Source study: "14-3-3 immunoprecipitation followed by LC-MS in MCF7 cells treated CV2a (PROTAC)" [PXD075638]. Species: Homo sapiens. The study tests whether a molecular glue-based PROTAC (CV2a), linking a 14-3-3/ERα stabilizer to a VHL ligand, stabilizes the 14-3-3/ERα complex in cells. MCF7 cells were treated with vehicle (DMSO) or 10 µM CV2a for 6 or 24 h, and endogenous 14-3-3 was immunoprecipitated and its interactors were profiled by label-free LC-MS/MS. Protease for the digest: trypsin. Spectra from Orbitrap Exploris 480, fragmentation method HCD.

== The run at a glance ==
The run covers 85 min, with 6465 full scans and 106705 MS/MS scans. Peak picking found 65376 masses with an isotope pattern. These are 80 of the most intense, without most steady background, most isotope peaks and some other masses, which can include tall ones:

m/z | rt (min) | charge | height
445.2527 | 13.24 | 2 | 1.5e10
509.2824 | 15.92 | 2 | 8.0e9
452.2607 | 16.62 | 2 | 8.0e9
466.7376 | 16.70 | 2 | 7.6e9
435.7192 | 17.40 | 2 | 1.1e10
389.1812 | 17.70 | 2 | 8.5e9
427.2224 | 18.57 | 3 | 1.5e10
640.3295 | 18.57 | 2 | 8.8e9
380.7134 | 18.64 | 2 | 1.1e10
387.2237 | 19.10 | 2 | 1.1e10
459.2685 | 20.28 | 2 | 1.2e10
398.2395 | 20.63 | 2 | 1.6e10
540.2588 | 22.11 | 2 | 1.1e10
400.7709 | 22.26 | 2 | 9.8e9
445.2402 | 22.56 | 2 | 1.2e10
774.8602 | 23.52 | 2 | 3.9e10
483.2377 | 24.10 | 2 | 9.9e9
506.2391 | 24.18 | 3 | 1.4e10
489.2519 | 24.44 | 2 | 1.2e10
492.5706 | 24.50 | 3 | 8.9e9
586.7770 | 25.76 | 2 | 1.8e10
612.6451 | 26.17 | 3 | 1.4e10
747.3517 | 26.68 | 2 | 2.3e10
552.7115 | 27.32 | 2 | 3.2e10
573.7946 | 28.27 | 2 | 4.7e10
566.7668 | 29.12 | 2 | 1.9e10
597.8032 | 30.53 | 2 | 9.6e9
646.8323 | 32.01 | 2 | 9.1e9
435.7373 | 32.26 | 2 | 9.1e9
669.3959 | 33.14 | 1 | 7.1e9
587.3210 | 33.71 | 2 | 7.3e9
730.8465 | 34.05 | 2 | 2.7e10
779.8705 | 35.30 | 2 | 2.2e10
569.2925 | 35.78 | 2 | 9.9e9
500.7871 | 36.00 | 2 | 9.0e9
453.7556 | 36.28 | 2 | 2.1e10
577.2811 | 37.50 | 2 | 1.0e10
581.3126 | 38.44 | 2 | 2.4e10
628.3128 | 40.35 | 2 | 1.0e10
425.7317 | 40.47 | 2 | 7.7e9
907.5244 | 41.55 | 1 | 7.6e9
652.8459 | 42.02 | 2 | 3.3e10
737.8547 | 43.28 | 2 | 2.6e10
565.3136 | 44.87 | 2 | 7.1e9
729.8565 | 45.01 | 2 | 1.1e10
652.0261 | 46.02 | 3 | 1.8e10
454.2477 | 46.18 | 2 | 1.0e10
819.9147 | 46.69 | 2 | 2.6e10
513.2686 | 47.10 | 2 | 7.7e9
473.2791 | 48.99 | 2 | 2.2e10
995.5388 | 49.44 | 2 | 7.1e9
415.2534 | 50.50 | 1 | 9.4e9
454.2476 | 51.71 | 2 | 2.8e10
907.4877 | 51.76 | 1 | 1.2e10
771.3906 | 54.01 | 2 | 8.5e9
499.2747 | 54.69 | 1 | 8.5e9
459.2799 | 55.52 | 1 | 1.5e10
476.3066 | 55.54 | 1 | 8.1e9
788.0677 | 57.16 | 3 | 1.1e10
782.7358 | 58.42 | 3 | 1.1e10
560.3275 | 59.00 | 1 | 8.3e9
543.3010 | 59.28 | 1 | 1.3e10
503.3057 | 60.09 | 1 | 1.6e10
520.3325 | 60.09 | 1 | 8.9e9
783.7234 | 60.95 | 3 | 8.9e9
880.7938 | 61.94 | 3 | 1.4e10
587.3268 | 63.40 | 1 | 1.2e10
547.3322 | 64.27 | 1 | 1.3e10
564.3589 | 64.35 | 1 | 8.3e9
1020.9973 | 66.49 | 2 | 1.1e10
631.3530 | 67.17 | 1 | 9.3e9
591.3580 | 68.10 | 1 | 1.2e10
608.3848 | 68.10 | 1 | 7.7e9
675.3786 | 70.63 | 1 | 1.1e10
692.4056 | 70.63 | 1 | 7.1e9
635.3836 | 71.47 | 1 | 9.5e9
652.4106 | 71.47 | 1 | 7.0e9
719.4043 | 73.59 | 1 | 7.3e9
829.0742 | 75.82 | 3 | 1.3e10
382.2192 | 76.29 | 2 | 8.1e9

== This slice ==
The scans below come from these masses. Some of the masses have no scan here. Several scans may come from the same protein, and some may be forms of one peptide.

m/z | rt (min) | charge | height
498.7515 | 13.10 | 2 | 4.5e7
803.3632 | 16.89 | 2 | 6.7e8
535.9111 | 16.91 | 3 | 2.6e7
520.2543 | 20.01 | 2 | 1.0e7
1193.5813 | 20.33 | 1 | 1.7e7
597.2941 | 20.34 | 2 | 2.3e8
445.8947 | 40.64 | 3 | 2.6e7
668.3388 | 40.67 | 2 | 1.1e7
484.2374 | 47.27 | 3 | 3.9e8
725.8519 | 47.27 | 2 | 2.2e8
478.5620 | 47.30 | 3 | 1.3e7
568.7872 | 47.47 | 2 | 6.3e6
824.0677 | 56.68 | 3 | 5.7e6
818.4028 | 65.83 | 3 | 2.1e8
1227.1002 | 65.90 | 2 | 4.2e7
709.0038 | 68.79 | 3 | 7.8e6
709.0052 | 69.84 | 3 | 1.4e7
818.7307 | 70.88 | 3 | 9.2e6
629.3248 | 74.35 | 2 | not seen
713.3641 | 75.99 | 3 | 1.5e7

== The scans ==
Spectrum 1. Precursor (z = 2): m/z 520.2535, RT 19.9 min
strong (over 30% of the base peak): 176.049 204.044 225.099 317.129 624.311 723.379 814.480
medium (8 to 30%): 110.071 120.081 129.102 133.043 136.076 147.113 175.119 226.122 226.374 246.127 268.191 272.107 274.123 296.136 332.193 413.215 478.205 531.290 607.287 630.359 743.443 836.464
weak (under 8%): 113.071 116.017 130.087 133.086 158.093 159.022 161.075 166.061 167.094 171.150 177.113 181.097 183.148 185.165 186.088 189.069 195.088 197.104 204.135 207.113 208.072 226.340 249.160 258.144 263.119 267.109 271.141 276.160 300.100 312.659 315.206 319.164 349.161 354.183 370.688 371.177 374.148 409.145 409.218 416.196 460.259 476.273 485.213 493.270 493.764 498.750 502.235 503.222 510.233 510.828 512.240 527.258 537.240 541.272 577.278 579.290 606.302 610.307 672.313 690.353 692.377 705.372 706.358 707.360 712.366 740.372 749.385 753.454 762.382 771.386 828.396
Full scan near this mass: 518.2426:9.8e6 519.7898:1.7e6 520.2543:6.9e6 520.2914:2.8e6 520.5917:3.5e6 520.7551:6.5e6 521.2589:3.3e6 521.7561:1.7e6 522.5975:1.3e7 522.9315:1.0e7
Proposed sequence: [Carbamyl]-C[Carbamidomethyl]IVPNHEK (prob. 90%)
Source protein: Myosin-14 (MYH14, Q7Z406)
Ions assigned: 147.113 [y1], 413.215 [y3], 527.258 [y4], 624.311 [y5], 312.659 [y5²⁺], 723.379 [y6], 836.464 [y7], 204.044 [b1], 317.129 [b2], 416.196 [b3], 129.102 [y1-H2O], 130.087 [y1-NH3], 258.144 [y2-H2O], 510.233 [y4-NH3], 606.302 [y5-H2O], 607.287 [y5-NH3], 705.372 [y6-H2O], 706.358 [y6-NH3], 176.049 [a1], 267.109 [internal HE], 349.161 [internal PNH], 478.205 [internal PNHE], 110.071 [H immonium], 133.043 [C(cam) immonium]

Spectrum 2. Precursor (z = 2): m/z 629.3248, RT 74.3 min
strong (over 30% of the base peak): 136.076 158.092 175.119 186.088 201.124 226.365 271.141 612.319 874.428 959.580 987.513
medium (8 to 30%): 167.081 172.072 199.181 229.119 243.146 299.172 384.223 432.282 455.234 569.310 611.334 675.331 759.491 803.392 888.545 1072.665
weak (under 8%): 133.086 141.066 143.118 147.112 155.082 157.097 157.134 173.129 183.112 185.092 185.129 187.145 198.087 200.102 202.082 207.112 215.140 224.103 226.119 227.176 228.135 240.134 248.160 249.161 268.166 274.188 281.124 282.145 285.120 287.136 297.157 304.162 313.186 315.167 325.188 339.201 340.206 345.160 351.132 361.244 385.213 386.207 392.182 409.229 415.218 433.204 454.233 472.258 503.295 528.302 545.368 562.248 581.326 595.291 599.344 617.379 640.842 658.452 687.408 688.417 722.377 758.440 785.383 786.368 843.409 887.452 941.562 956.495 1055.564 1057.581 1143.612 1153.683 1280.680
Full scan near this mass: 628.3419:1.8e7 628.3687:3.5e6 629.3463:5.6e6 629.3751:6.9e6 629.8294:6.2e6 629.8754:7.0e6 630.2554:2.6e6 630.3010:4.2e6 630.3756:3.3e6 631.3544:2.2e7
Proposed sequence: [Carbamyl]-AGVLAQLEEER (prob. 85%)
Source protein: Myosin-14 (MYH14, Q7Z406)
Ions assigned: 175.119 [y1], 304.162 [y2], 433.204 [y3], 562.248 [y4], 675.331 [y5], 803.392 [y6], 874.428 [y7], 987.513 [y8], 1143.612 [y10], 172.072 [b2], 271.141 [b3], 384.223 [b4], 158.092 [y1-NH3], 287.136 [y2-NH3], 785.383 [y6-H2O], 786.368 [y6-NH3], 243.146 [a3], 313.186 [internal LAQ]

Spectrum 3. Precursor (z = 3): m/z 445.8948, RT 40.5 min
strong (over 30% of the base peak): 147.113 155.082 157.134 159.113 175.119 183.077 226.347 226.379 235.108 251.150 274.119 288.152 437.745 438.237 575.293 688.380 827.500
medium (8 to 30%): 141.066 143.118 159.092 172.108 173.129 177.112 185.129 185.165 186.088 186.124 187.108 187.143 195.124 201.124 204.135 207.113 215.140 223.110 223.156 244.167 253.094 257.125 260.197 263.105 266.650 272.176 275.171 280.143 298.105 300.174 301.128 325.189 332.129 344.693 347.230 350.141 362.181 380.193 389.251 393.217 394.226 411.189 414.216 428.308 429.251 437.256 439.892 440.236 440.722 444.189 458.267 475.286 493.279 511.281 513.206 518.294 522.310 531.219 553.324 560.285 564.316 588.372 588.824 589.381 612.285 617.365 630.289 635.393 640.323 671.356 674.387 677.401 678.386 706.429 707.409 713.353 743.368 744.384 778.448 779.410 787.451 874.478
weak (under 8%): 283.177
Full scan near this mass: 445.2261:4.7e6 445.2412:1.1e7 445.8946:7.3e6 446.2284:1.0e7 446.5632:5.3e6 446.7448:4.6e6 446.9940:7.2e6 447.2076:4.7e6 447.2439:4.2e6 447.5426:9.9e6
Proposed sequence: QADFSVLHYAGK (prob. 99%)
Source protein: Myosin-14 (MYH14, Q7Z406)
Ions assigned: 147.113 [y1], 204.135 [y2], 275.171 [y3], 438.237 [y4], 575.293 [y5], 288.152 [y5²⁺], 688.380 [y6], 344.693 [y6²⁺], 787.451 [y7], 394.226 [y7²⁺], 874.478 [y8], 437.745 [y8²⁺], 511.281 [y9²⁺], 186.124 [y2-H2O], 187.108 [y2-NH3], 671.356 [y6-NH3], 560.285 [y10-NH3²⁺], 183.077 [b2-NH3], 298.105 [b3-NH3], 444.189 [b4-H2O], 531.219 [b5-H2O], 630.289 [b6-H2O], 743.368 [b7-H2O], 440.722 [b8-H2O²⁺], 172.108 [a2], 439.892 [p-H2O³⁺], 414.216 [internal LHY], 437.256 [internal SVLH]

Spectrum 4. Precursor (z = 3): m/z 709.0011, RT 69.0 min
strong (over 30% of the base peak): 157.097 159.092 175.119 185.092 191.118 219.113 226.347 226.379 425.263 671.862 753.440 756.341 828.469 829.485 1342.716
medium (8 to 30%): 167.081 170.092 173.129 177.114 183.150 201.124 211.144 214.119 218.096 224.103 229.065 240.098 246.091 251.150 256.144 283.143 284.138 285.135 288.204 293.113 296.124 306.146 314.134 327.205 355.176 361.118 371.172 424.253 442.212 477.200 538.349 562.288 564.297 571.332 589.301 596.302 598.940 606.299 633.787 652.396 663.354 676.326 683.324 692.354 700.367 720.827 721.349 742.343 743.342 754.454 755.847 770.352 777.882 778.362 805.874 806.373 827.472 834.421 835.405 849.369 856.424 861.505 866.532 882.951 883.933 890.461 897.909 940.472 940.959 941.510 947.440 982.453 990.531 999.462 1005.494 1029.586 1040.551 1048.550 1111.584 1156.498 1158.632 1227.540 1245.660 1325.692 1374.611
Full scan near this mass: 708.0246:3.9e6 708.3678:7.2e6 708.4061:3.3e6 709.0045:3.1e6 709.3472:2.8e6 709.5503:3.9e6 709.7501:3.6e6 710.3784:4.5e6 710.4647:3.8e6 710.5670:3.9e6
Proposed sequence: NMDPLNDN[Deamidated]VAALLHQSTDR (prob. 80%); else NMDPLN[Deamidated]DNVAALLHQSTDR (prob. 10%)
Source protein: Myosin-14 (MYH14, Q7Z406)
Ions assigned, assuming the first: 175.119 [y1], 743.342 [y6], 856.424 [y7], 1040.551 [y9], 1111.584 [y10], 1325.692 [y12], 663.354 [y12²⁺], 777.882 [y14²⁺], 834.421 [y15²⁺], 882.951 [y16²⁺], 940.472 [y17²⁺], 246.091 [b2], 361.118 [b3], 1156.498 [b11], 229.065 [b2-NH3], 218.096 [a2]

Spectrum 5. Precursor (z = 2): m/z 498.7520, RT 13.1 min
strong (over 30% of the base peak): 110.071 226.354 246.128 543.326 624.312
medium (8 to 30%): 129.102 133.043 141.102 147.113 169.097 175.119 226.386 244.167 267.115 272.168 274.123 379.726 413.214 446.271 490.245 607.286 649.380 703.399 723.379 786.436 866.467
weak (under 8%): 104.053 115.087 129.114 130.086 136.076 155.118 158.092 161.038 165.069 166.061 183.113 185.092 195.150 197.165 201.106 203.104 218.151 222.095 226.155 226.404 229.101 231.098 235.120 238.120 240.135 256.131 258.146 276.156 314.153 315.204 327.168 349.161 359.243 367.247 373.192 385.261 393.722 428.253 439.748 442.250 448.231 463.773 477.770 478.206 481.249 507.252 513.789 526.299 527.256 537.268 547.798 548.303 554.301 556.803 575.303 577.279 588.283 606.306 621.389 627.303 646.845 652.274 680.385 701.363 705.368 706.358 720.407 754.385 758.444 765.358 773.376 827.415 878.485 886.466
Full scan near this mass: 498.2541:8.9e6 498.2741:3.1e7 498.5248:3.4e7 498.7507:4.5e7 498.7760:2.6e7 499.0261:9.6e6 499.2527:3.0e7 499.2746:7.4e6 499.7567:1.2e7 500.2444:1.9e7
Against scan 1, the neutral mass is about 43.00 Da lighter. Shared peaks include that scan's y1, y3, y4, y5 and y6. Shifted by that mass: scan 1's b2 to 274.123, b3 to 373.192.
Proposed sequence: C[Carbamidomethyl]IVPNHEK (prob. 99%)
Source protein: Myosin-14 (MYH14, Q7Z406)
Ions assigned: 147.113 [y1], 276.156 [y2], 413.214 [y3], 527.256 [y4], 624.312 [y5], 723.379 [y6], 274.123 [b2], 373.192 [b3], 129.102 [y1-H2O], 130.086 [y1-NH3], 258.146 [y2-H2O], 606.306 [y5-H2O], 607.286 [y5-NH3], 705.368 [y6-H2O], 706.358 [y6-NH3], 133.043 [a1], 246.128 [a2], 349.161 [internal PNH], 448.231 [internal VPNH], 478.206 [internal PNHE], 110.071 [H immonium]

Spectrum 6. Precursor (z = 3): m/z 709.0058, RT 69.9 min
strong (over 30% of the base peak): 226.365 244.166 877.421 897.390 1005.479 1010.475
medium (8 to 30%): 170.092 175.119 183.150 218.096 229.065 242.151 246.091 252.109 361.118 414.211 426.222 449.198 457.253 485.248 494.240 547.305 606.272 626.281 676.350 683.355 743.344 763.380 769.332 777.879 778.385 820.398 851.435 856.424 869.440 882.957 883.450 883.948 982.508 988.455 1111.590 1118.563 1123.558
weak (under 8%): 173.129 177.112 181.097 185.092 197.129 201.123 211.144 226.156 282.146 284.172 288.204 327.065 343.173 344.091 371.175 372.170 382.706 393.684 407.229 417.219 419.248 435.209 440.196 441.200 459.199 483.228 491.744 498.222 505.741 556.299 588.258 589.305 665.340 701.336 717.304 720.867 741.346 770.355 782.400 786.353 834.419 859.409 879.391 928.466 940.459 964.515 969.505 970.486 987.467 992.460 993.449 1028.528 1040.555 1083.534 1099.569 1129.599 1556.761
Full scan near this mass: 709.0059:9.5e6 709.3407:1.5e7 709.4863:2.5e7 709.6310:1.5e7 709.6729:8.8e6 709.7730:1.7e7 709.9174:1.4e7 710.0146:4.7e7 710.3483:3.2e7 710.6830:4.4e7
Proposed sequence: NMDPLNDN[Deamidated]VAALLHQSTDR (prob. 70%); else NMDPLN[Deamidated]DNVAALLHQSTDR (prob. 25%)
Source protein: Myosin-14 (MYH14, Q7Z406)
Ions assigned, assuming the first: 175.119 [y1], 743.344 [y6], 372.170 [y6²⁺], 856.424 [y7], 969.505 [y8], 1040.555 [y9], 1111.590 [y10], 556.299 [y10²⁺], 720.867 [y13²⁺], 777.879 [y14²⁺], 834.419 [y15²⁺], 882.957 [y16²⁺], 940.459 [y17²⁺], 246.091 [b2], 361.118 [b3], 229.065 [b2-NH3], 344.091 [b3-NH3], 859.409 [b16-NH3²⁺], 218.096 [a2], 778.385 [y14²⁺ M+1], 883.450 [y16²⁺ M+1], 883.948 [y16²⁺ M+2]

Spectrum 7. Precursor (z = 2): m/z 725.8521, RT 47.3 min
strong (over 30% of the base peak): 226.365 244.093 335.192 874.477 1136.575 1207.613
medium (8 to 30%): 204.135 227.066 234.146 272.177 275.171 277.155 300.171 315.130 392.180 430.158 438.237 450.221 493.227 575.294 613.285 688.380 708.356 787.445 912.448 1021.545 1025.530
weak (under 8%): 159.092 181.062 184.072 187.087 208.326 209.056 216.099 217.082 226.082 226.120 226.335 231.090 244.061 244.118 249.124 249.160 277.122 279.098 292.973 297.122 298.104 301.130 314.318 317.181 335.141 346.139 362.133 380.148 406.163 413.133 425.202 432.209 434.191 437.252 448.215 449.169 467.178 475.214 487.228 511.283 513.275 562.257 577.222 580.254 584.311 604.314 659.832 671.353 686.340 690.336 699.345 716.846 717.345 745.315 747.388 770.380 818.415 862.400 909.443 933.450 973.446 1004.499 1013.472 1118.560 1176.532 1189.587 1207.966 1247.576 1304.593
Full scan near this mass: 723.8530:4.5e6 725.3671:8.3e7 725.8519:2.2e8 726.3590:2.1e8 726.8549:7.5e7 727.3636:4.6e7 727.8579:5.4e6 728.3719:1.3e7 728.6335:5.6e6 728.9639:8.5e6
Against scan 3, this peptide measures about 115.03 Da heavier. The peaks in common include scan 3's y2, y3, y4, y5, y6, y7, y8 and y9²⁺.
Proposed sequence: DQADFSVLHYAGK (prob. 99%)
Source protein: Myosin-14 (MYH14, Q7Z406)
Ions assigned: 204.135 [y2], 275.171 [y3], 438.237 [y4], 575.294 [y5], 688.380 [y6], 787.445 [y7], 874.477 [y8], 1021.545 [y9], 511.283 [y9²⁺], 1136.575 [y10], 1207.613 [y11], 604.314 [y11²⁺], 244.093 [b2], 315.130 [b3], 430.158 [b4], 577.222 [b5], 1013.472 [b9], 1176.532 [b10], 1247.576 [b11], 1304.593 [b12], 671.353 [y6-NH3], 1118.560 [y10-H2O], 659.832 [y12-NH3²⁺], 226.082 [b2-H2O], 227.066 [b2-NH3], 297.122 [b3-H2O], 298.104 [b3-NH3], 413.133 [b4-NH3], 745.315 [b7-H2O], 580.254 [b10-NH3²⁺], 216.099 [a2], 716.846 [p-H2O²⁺], 717.345 [p-NH3²⁺], 301.130 [internal HY], 437.252 [internal SVLH]

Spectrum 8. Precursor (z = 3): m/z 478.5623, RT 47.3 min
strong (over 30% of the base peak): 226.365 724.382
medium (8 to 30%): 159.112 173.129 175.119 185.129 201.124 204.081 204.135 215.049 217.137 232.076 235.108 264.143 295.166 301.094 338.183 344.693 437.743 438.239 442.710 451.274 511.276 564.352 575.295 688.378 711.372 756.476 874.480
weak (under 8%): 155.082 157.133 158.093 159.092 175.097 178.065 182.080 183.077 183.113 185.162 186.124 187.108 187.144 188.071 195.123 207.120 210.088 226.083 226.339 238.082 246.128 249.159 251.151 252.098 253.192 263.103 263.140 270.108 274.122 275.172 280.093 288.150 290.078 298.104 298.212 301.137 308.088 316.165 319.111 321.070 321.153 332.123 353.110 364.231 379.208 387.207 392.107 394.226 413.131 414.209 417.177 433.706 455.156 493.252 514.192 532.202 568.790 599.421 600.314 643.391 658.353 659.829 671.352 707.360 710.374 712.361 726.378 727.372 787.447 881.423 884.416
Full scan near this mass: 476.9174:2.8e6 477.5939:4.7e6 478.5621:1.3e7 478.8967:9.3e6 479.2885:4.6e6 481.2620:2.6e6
Relative to scan 7, this peptide measures about 17.02 Da lighter. Shared peaks include that scan's y2, y3, y4, y5, y6, y7, y8 and y9²⁺. Moved by the same mass: scan 7's b3 to 298.104, b4 to 413.131.
Proposed sequence: DQ[Ammonia-loss]ADFSVLHYAGK (prob. 70%)
Source protein: Myosin-14 (MYH14, Q7Z406), if the peptide is right
Ions assigned: 204.135 [y2], 275.172 [y3], 438.239 [y4], 575.295 [y5], 288.150 [y5²⁺], 688.378 [y6], 344.693 [y6²⁺], 787.447 [y7], 394.226 [y7²⁺], 874.480 [y8], 437.743 [y8²⁺], 511.276 [y9²⁺], 568.790 [y10²⁺], 659.829 [y12²⁺], 298.104 [b3], 413.131 [b4], 186.124 [y2-H2O], 187.108 [y2-NH3], 671.352 [y6-NH3], 280.093 [b3-H2O], 270.108 [a3]

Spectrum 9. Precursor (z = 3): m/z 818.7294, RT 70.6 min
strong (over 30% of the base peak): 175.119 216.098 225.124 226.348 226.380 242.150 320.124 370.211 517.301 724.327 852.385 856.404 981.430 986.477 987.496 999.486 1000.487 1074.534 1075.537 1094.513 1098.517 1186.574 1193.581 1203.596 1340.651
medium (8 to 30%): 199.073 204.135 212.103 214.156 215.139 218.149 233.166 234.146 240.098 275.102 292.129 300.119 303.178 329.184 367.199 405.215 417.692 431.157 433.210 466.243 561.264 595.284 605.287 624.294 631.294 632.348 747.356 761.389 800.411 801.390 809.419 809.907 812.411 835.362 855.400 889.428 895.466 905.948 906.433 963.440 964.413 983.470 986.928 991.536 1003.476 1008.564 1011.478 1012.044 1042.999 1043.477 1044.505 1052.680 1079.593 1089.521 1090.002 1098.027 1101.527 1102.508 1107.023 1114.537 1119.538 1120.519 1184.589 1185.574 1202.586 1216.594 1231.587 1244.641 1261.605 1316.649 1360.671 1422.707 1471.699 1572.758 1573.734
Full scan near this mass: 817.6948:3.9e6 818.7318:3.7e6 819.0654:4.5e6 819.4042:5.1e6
Proposed sequence: LQQLFN[Deamidated]HTMFVLEQEEYQR (prob. 95%)
Source protein: Myosin-14 (MYH14, Q7Z406)
Ions assigned: 175.119 [y1], 303.178 [y2], 466.243 [y3], 595.284 [y4], 724.327 [y5], 852.385 [y6], 981.430 [y7], 1094.513 [y8], 1193.581 [y9], 1340.651 [y10], 1471.699 [y11], 855.400 [y13²⁺], 1042.999 [y16²⁺], 1107.023 [y17²⁺], 242.150 [b2], 370.211 [b3], 1114.537 [b9], 1261.605 [b10], 1360.671 [b11], 835.362 [y6-NH3], 417.692 [y6-H2O²⁺], 1098.027 [y17-H2O²⁺], 1098.517 [y17-NH3²⁺], 225.124 [b2-NH3], 433.210 [b7-NH3²⁺], 214.156 [a2]

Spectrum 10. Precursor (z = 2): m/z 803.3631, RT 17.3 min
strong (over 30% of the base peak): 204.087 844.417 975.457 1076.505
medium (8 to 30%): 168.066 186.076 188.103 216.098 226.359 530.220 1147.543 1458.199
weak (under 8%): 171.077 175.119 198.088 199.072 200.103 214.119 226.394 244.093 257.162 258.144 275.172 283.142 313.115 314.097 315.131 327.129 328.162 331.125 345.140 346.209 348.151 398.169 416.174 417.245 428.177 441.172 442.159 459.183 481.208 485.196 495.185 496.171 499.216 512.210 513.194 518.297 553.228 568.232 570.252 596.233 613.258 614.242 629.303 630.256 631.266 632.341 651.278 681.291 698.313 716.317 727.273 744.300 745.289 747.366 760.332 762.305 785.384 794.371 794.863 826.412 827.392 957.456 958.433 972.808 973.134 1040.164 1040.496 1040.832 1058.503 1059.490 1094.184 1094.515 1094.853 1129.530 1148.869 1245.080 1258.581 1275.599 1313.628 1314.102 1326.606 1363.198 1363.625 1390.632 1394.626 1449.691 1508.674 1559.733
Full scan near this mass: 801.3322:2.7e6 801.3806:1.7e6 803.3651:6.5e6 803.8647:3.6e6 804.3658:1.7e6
Proposed sequence: NTDQATMPDNTAAQK (prob. 99%)
Source protein: Myosin-14 (MYH14, Q7Z406)
Ions assigned: 275.172 [y2], 346.209 [y3], 417.245 [y4], 518.297 [y5], 632.341 [y6], 747.366 [y7], 844.417 [y8], 975.457 [y9], 1076.505 [y10], 1147.543 [y11], 1275.599 [y12], 1390.632 [y13], 216.098 [b2], 331.125 [b3], 459.183 [b4], 530.220 [b5], 631.266 [b6], 762.305 [b7], 257.162 [y2-H2O], 258.144 [y2-NH3], 826.412 [y8-H2O], 827.392 [y8-NH3], 957.456 [y9-H2O], 958.433 [y9-NH3], 1058.503 [y10-H2O], 1129.530 [y11-H2O], 1258.581 [y12-NH3], 629.303 [y12-H2O²⁺], 198.088 [b2-H2O], 199.072 [b2-NH3], 313.115 [b3-H2O], 314.097 [b3-NH3], 441.172 [b4-H2O], 442.159 [b4-NH3], 512.210 [b5-H2O], 513.194 [b5-NH3], 613.258 [b6-H2O], 614.242 [b6-NH3], 744.300 [b7-H2O], 745.289 [b7-NH3], 188.103 [a2], 200.103 [internal QA], 244.093 [internal DQ], 315.131 [internal DQA], 327.129 [internal PDN], 345.140 [internal TDQ], 428.177 [internal PDNT], 499.216 [internal PDNTA], 570.252 [internal PDNTAA]

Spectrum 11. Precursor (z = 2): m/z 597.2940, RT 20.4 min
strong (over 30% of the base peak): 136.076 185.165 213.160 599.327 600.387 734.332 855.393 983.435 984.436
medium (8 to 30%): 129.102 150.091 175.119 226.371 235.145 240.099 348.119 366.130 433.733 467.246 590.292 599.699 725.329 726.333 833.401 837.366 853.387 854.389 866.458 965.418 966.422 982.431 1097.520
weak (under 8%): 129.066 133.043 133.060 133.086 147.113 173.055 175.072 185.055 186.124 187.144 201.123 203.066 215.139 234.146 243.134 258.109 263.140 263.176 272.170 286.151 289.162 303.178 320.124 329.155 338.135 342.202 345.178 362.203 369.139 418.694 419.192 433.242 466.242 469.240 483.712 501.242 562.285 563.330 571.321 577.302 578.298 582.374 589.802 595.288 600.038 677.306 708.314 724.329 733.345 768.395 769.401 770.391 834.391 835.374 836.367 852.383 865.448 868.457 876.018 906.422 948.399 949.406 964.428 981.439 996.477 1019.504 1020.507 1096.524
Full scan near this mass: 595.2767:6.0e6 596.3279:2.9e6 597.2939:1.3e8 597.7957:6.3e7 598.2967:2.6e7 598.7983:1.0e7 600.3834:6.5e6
Compared with scan 9, this peptide measures about 1260.59 Da lighter. Recurring here: that scan's y1, y2, y3, y4, y5, y6 and y7.
Proposed sequence: VLEQEEYQR (prob. 90%)
Source protein: Myosin-14 (MYH14, Q7Z406)
Ions assigned: 175.119 [y1], 303.178 [y2], 466.242 [y3], 595.288 [y4], 724.329 [y5], 852.383 [y6], 981.439 [y7], 213.160 [b2], 342.202 [b3], 286.151 [y2-NH3], 185.165 [a2], 136.076 [Y immonium]

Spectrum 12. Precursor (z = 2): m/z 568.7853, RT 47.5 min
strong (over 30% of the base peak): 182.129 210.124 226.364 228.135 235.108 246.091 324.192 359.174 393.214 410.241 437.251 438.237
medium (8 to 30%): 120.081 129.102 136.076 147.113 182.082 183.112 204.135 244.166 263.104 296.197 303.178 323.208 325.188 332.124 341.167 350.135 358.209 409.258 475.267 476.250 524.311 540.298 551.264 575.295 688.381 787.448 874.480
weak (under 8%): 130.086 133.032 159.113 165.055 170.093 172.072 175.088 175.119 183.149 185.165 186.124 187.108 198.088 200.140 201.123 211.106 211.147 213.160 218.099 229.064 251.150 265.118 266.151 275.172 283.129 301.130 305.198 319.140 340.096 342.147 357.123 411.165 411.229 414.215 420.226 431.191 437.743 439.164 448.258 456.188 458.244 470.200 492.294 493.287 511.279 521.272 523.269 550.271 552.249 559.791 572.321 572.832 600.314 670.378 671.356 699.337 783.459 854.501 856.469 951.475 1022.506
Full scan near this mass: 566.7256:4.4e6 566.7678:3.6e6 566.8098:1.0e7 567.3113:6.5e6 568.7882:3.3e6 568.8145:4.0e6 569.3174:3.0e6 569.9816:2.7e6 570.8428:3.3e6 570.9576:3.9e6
Against scan 3, this peptide measures about 199.11 Da lighter. The peaks in common include scan 3's y3, y4, y5, y6, y7, y8, y8²⁺ and y9²⁺.
Proposed sequence: DFSVLHYAGK (prob. 90%)
Source protein: Myosin-14 (MYH14, Q7Z406)
Ions assigned: 147.113 [y1], 204.135 [y2], 275.172 [y3], 438.237 [y4], 575.295 [y5], 688.381 [y6], 787.448 [y7], 874.480 [y8], 437.743 [y8²⁺], 511.279 [y9²⁺], 263.104 [b2], 350.135 [b3], 129.102 [y1-H2O], 130.086 [y1-NH3], 186.124 [y2-H2O], 187.108 [y2-NH3], 420.226 [y4-H2O], 671.356 [y6-NH3], 856.469 [y8-H2O], 332.124 [b3-H2O], 431.191 [b4-H2O], 235.108 [a2], 559.791 [p-H2O²⁺], 414.215 [internal LHY], 437.251 [internal SVLH], 120.081 [F immonium], 136.076 [Y immonium]

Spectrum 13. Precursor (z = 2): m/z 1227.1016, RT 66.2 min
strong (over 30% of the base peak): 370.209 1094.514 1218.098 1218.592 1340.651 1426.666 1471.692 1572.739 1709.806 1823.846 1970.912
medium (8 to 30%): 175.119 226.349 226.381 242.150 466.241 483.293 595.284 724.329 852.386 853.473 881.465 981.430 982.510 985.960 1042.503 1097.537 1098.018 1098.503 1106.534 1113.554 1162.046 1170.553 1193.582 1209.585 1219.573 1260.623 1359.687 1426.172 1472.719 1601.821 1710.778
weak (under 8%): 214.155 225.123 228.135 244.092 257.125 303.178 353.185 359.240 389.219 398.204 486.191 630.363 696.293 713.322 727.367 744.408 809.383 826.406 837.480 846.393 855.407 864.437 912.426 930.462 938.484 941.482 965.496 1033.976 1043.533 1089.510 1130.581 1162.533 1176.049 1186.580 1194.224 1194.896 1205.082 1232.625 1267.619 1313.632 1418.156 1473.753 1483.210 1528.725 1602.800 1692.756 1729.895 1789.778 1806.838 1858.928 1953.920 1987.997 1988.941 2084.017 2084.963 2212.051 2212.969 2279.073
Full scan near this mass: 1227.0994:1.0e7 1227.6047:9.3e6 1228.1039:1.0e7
Relative to scan 9, the neutral mass is about 0.98 Da lighter. The peaks in common include scan 9's y5, y6, y7, y8, y9, y10, y11 and y13²⁺. Moved by the same mass, divided by the ion's charge: scan 9's b9 to 1113.554, b10 to 1260.623, b11 to 1359.687, y16²⁺ to 1042.503, y17²⁺ to 1106.534.
Proposed sequence: LQQLFNHTMFVLEQEEYQR (prob. 99%)
Source protein: Myosin-14 (MYH14, Q7Z406)
Ions assigned: 175.119 [y1], 303.178 [y2], 466.241 [y3], 595.284 [y4], 724.329 [y5], 852.386 [y6], 981.430 [y7], 1094.514 [y8], 1193.582 [y9], 1340.651 [y10], 1471.692 [y11], 1572.739 [y12], 1709.806 [y13], 855.407 [y13²⁺], 1823.846 [y14], 912.426 [y14²⁺], 1970.912 [y15], 985.960 [y15²⁺], 1042.503 [y16²⁺], 2212.051 [y17], 1106.534 [y17²⁺], 1170.553 [y18²⁺], 242.150 [b2], 370.209 [b3], 483.293 [b4], 630.363 [b5], 744.408 [b6], 881.465 [b7], 982.510 [b8], 1113.554 [b9], 1260.623 [b10], 1359.687 [b11], 1601.821 [b13], 1858.928 [b15], 2279.073 [b18], 846.393 [y13-H2O²⁺], 1098.018 [y17-NH3²⁺], 1162.046 [y18-NH3²⁺], 225.123 [b2-NH3], 353.185 [b3-NH3], 864.437 [b7-NH3], 214.155 [a2], 853.473 [a7], 1232.625 [a10], 1218.098 [p-H2O²⁺], 1218.592 [p-NH3²⁺], 257.125 [internal QQ], 389.219 [internal QLF]

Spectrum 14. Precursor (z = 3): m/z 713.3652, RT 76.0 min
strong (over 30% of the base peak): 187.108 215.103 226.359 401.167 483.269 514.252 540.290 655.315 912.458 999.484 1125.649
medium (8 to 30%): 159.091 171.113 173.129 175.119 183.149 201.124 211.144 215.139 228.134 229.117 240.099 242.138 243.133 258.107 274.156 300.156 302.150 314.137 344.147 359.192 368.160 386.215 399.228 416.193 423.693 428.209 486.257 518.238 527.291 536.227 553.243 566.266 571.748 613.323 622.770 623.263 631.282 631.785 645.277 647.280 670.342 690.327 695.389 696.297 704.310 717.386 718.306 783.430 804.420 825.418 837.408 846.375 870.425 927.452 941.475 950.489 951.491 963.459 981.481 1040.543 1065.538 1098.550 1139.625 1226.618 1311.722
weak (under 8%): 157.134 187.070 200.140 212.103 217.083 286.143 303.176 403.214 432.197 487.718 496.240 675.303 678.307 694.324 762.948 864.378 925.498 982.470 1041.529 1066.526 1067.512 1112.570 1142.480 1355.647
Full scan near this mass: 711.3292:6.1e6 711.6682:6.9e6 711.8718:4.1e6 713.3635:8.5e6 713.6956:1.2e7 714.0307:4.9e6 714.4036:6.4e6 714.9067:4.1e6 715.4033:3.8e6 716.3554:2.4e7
Proposed sequence: DVEGIVGLEQVSSLGDGPPGGR (prob. 99%)
Source protein: Myosin-14 (MYH14, Q7Z406)
Ions assigned: 175.119 [y1], 386.215 [y4], 483.269 [y5], 242.138 [y5²⁺], 540.290 [y6], 655.315 [y7], 825.418 [y9], 999.484 [y11], 1098.550 [y12], 1355.647 [y14], 215.103 [b2], 344.147 [b3], 401.167 [b4], 514.252 [b5], 613.323 [b6], 670.342 [b7], 783.430 [b8], 912.458 [b9], 1040.543 [b10], 1226.618 [b12], 694.324 [y8-H2O], 981.481 [y11-H2O], 982.470 [y11-NH3], 496.240 [b5-H2O], 187.108 [a2], 486.257 [a5], 171.113 [internal GI], 173.129 [internal SL-CO], 187.070 [internal EG], 200.140 [internal QV-CO], 201.124 [internal SL], 212.103 [internal PGG], 215.139 [internal LE-CO], 228.134 [internal QV], 229.117 [internal VE], 240.099 [internal EQ-H2O], 243.133 [internal LE], 258.107 [internal EQ], 300.156 [internal EGI], 399.228 [internal VEGI]

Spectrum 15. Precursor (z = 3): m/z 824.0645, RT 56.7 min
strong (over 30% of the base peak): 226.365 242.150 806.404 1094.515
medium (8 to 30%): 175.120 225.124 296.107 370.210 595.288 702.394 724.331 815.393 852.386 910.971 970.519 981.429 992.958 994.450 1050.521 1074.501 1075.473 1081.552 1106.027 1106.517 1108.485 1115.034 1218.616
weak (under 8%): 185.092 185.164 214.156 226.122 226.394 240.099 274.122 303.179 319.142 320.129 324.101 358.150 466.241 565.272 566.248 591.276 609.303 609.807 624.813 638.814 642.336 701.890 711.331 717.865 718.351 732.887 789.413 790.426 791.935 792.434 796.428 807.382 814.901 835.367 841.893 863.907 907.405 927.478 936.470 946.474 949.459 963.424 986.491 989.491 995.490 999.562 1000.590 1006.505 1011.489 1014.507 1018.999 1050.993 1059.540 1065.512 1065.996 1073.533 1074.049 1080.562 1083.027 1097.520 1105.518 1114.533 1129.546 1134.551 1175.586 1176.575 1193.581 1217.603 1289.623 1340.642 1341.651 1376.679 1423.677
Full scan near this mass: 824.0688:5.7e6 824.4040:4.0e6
Against scan 9, this peptide measures about 16.01 Da heavier. Shared peaks include scan 9's y3, y4, y5, y6, y7, y8, y9 and y10. Moved by the same mass, divided by the ion's charge: that scan's b11 to 1376.679, y16²⁺ to 1050.993, y17²⁺ to 1115.034.
Proposed sequence: LQQLFN[Deamidated]HTM[Oxidation]FVLEQEEYQR (prob. 55%)
Source protein: Myosin-14 (MYH14, Q7Z406), if the peptide is right
Ions assigned: 175.120 [y1], 303.179 [y2], 466.241 [y3], 595.288 [y4], 724.331 [y5], 852.386 [y6], 981.429 [y7], 1094.515 [y8], 1193.581 [y9], 1340.642 [y10], 994.450 [y15²⁺], 1050.993 [y16²⁺], 1115.034 [y17²⁺], 242.150 [b2], 370.210 [b3], 1376.679 [b11], 835.367 [y6-NH3], 963.424 [y7-H2O], 1175.586 [y9-H2O], 1018.999 [y16-CH4SO²⁺], 1083.027 [y17-CH4SO²⁺], 1106.027 [y17-H2O²⁺], 1106.517 [y17-NH3²⁺], 225.124 [b2-NH3], 214.156 [a2], 1341.651 [y10 M+1]

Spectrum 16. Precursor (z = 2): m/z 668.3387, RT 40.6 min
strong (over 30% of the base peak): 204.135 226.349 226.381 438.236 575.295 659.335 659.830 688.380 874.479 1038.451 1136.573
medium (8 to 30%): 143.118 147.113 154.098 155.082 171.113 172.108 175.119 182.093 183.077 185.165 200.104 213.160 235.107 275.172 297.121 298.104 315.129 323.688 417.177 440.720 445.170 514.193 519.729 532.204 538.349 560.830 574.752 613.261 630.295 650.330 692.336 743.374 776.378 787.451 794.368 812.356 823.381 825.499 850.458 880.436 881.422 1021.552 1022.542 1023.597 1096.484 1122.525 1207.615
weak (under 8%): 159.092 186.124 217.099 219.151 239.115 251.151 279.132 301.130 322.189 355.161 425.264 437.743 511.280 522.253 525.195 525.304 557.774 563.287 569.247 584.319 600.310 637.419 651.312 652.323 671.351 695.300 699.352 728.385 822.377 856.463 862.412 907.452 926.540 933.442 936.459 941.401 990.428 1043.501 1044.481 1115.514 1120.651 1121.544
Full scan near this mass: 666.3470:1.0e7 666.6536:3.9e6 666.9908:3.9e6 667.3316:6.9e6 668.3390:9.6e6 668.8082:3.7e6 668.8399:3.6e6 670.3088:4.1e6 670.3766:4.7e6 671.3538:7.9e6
Same neutral mass as scan 3, in a different charge state and at about the same time. Recurring here: that scan's y3, y4, y5, y6, y7, y8, y8²⁺ and y9²⁺.
Proposed sequence: QADFSVLHYAGK (prob. 99%)
Source protein: Myosin-14 (MYH14, Q7Z406)
Ions assigned: 147.113 [y1], 204.135 [y2], 275.172 [y3], 438.236 [y4], 575.295 [y5], 688.380 [y6], 787.451 [y7], 874.479 [y8], 437.743 [y8²⁺], 1021.552 [y9], 511.280 [y9²⁺], 1136.573 [y10], 1207.615 [y11], 200.104 [b2], 315.129 [b3], 186.124 [y2-H2O], 671.351 [y6-NH3], 856.463 [y8-H2O], 182.093 [b2-H2O], 183.077 [b2-NH3], 297.121 [b3-H2O], 298.104 [b3-NH3], 445.170 [b4-NH3], 532.204 [b5-NH3], 630.295 [b6-H2O], 743.374 [b7-H2O], 880.436 [b8-H2O], 881.422 [b8-NH3], 440.720 [b8-H2O²⁺], 1043.501 [b9-H2O], 1044.481 [b9-NH3], 522.253 [b9-H2O²⁺], 1115.514 [b10-NH3], 557.774 [b10-H2O²⁺], 172.108 [a2], 659.335 [p-H2O²⁺], 659.830 [p-NH3²⁺], 185.165 [internal VL-CO], 213.160 [internal VL], 217.099 [internal FS-H2O], 235.107 [internal FS], 251.151 [internal LH], 301.130 [internal HY]

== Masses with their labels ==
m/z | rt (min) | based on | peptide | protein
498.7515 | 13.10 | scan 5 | C[Carbamidomethyl]IVPNHEK | MYH14
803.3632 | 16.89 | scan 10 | NTDQATMPDNTAAQK | MYH14
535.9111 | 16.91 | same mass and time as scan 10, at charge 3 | NTDQATMPDNTAAQK | MYH14
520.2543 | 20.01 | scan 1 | [Carbamyl]-C[Carbamidomethyl]IVPNHEK | MYH14
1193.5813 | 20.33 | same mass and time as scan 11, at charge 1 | VLEQEEYQR | MYH14
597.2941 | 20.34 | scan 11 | VLEQEEYQR | MYH14
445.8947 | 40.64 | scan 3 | QADFSVLHYAGK | MYH14
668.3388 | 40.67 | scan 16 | QADFSVLHYAGK | MYH14
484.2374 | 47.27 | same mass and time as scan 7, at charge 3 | DQADFSVLHYAGK | MYH14
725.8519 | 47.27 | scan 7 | DQADFSVLHYAGK | MYH14
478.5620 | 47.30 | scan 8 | DQ[Ammonia-loss]ADFSVLHYAGK (uncertain) | MYH14, if the peptide is right
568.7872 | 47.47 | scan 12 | DFSVLHYAGK | MYH14
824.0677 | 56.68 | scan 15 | LQQLFN[Deamidated]HTM[Oxidation]FVLEQEEYQR (uncertain) | MYH14, if the peptide is right
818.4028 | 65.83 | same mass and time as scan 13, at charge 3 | LQQLFNHTMFVLEQEEYQR | MYH14
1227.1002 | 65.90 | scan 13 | LQQLFNHTMFVLEQEEYQR | MYH14
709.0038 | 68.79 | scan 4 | NMDPLNDN[Deamidated]VAALLHQSTDR (site uncertain) | MYH14
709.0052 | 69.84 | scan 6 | NMDPLNDN[Deamidated]VAALLHQSTDR (site uncertain) | MYH14
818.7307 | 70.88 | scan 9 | LQQLFN[Deamidated]HTMFVLEQEEYQR | MYH14
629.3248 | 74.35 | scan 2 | [Carbamyl]-AGVLAQLEEER | MYH14
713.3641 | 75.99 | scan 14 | DVEGIVGLEQVSSLGDGPPGGR | MYH14

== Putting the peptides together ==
- Scans 1, 2, 3, 4, 5, 6, 7, 9, 10, 11, 12, 13, 14 and 16: 10 peptides of Myosin-14 (MYH14, Q7Z406). These scans cover residues 385-399, 502-520, 590-602, 614-632, 640-661, 695-702 and 789-799 of its 1995 residues. Scans 8 and 15 may belong here too.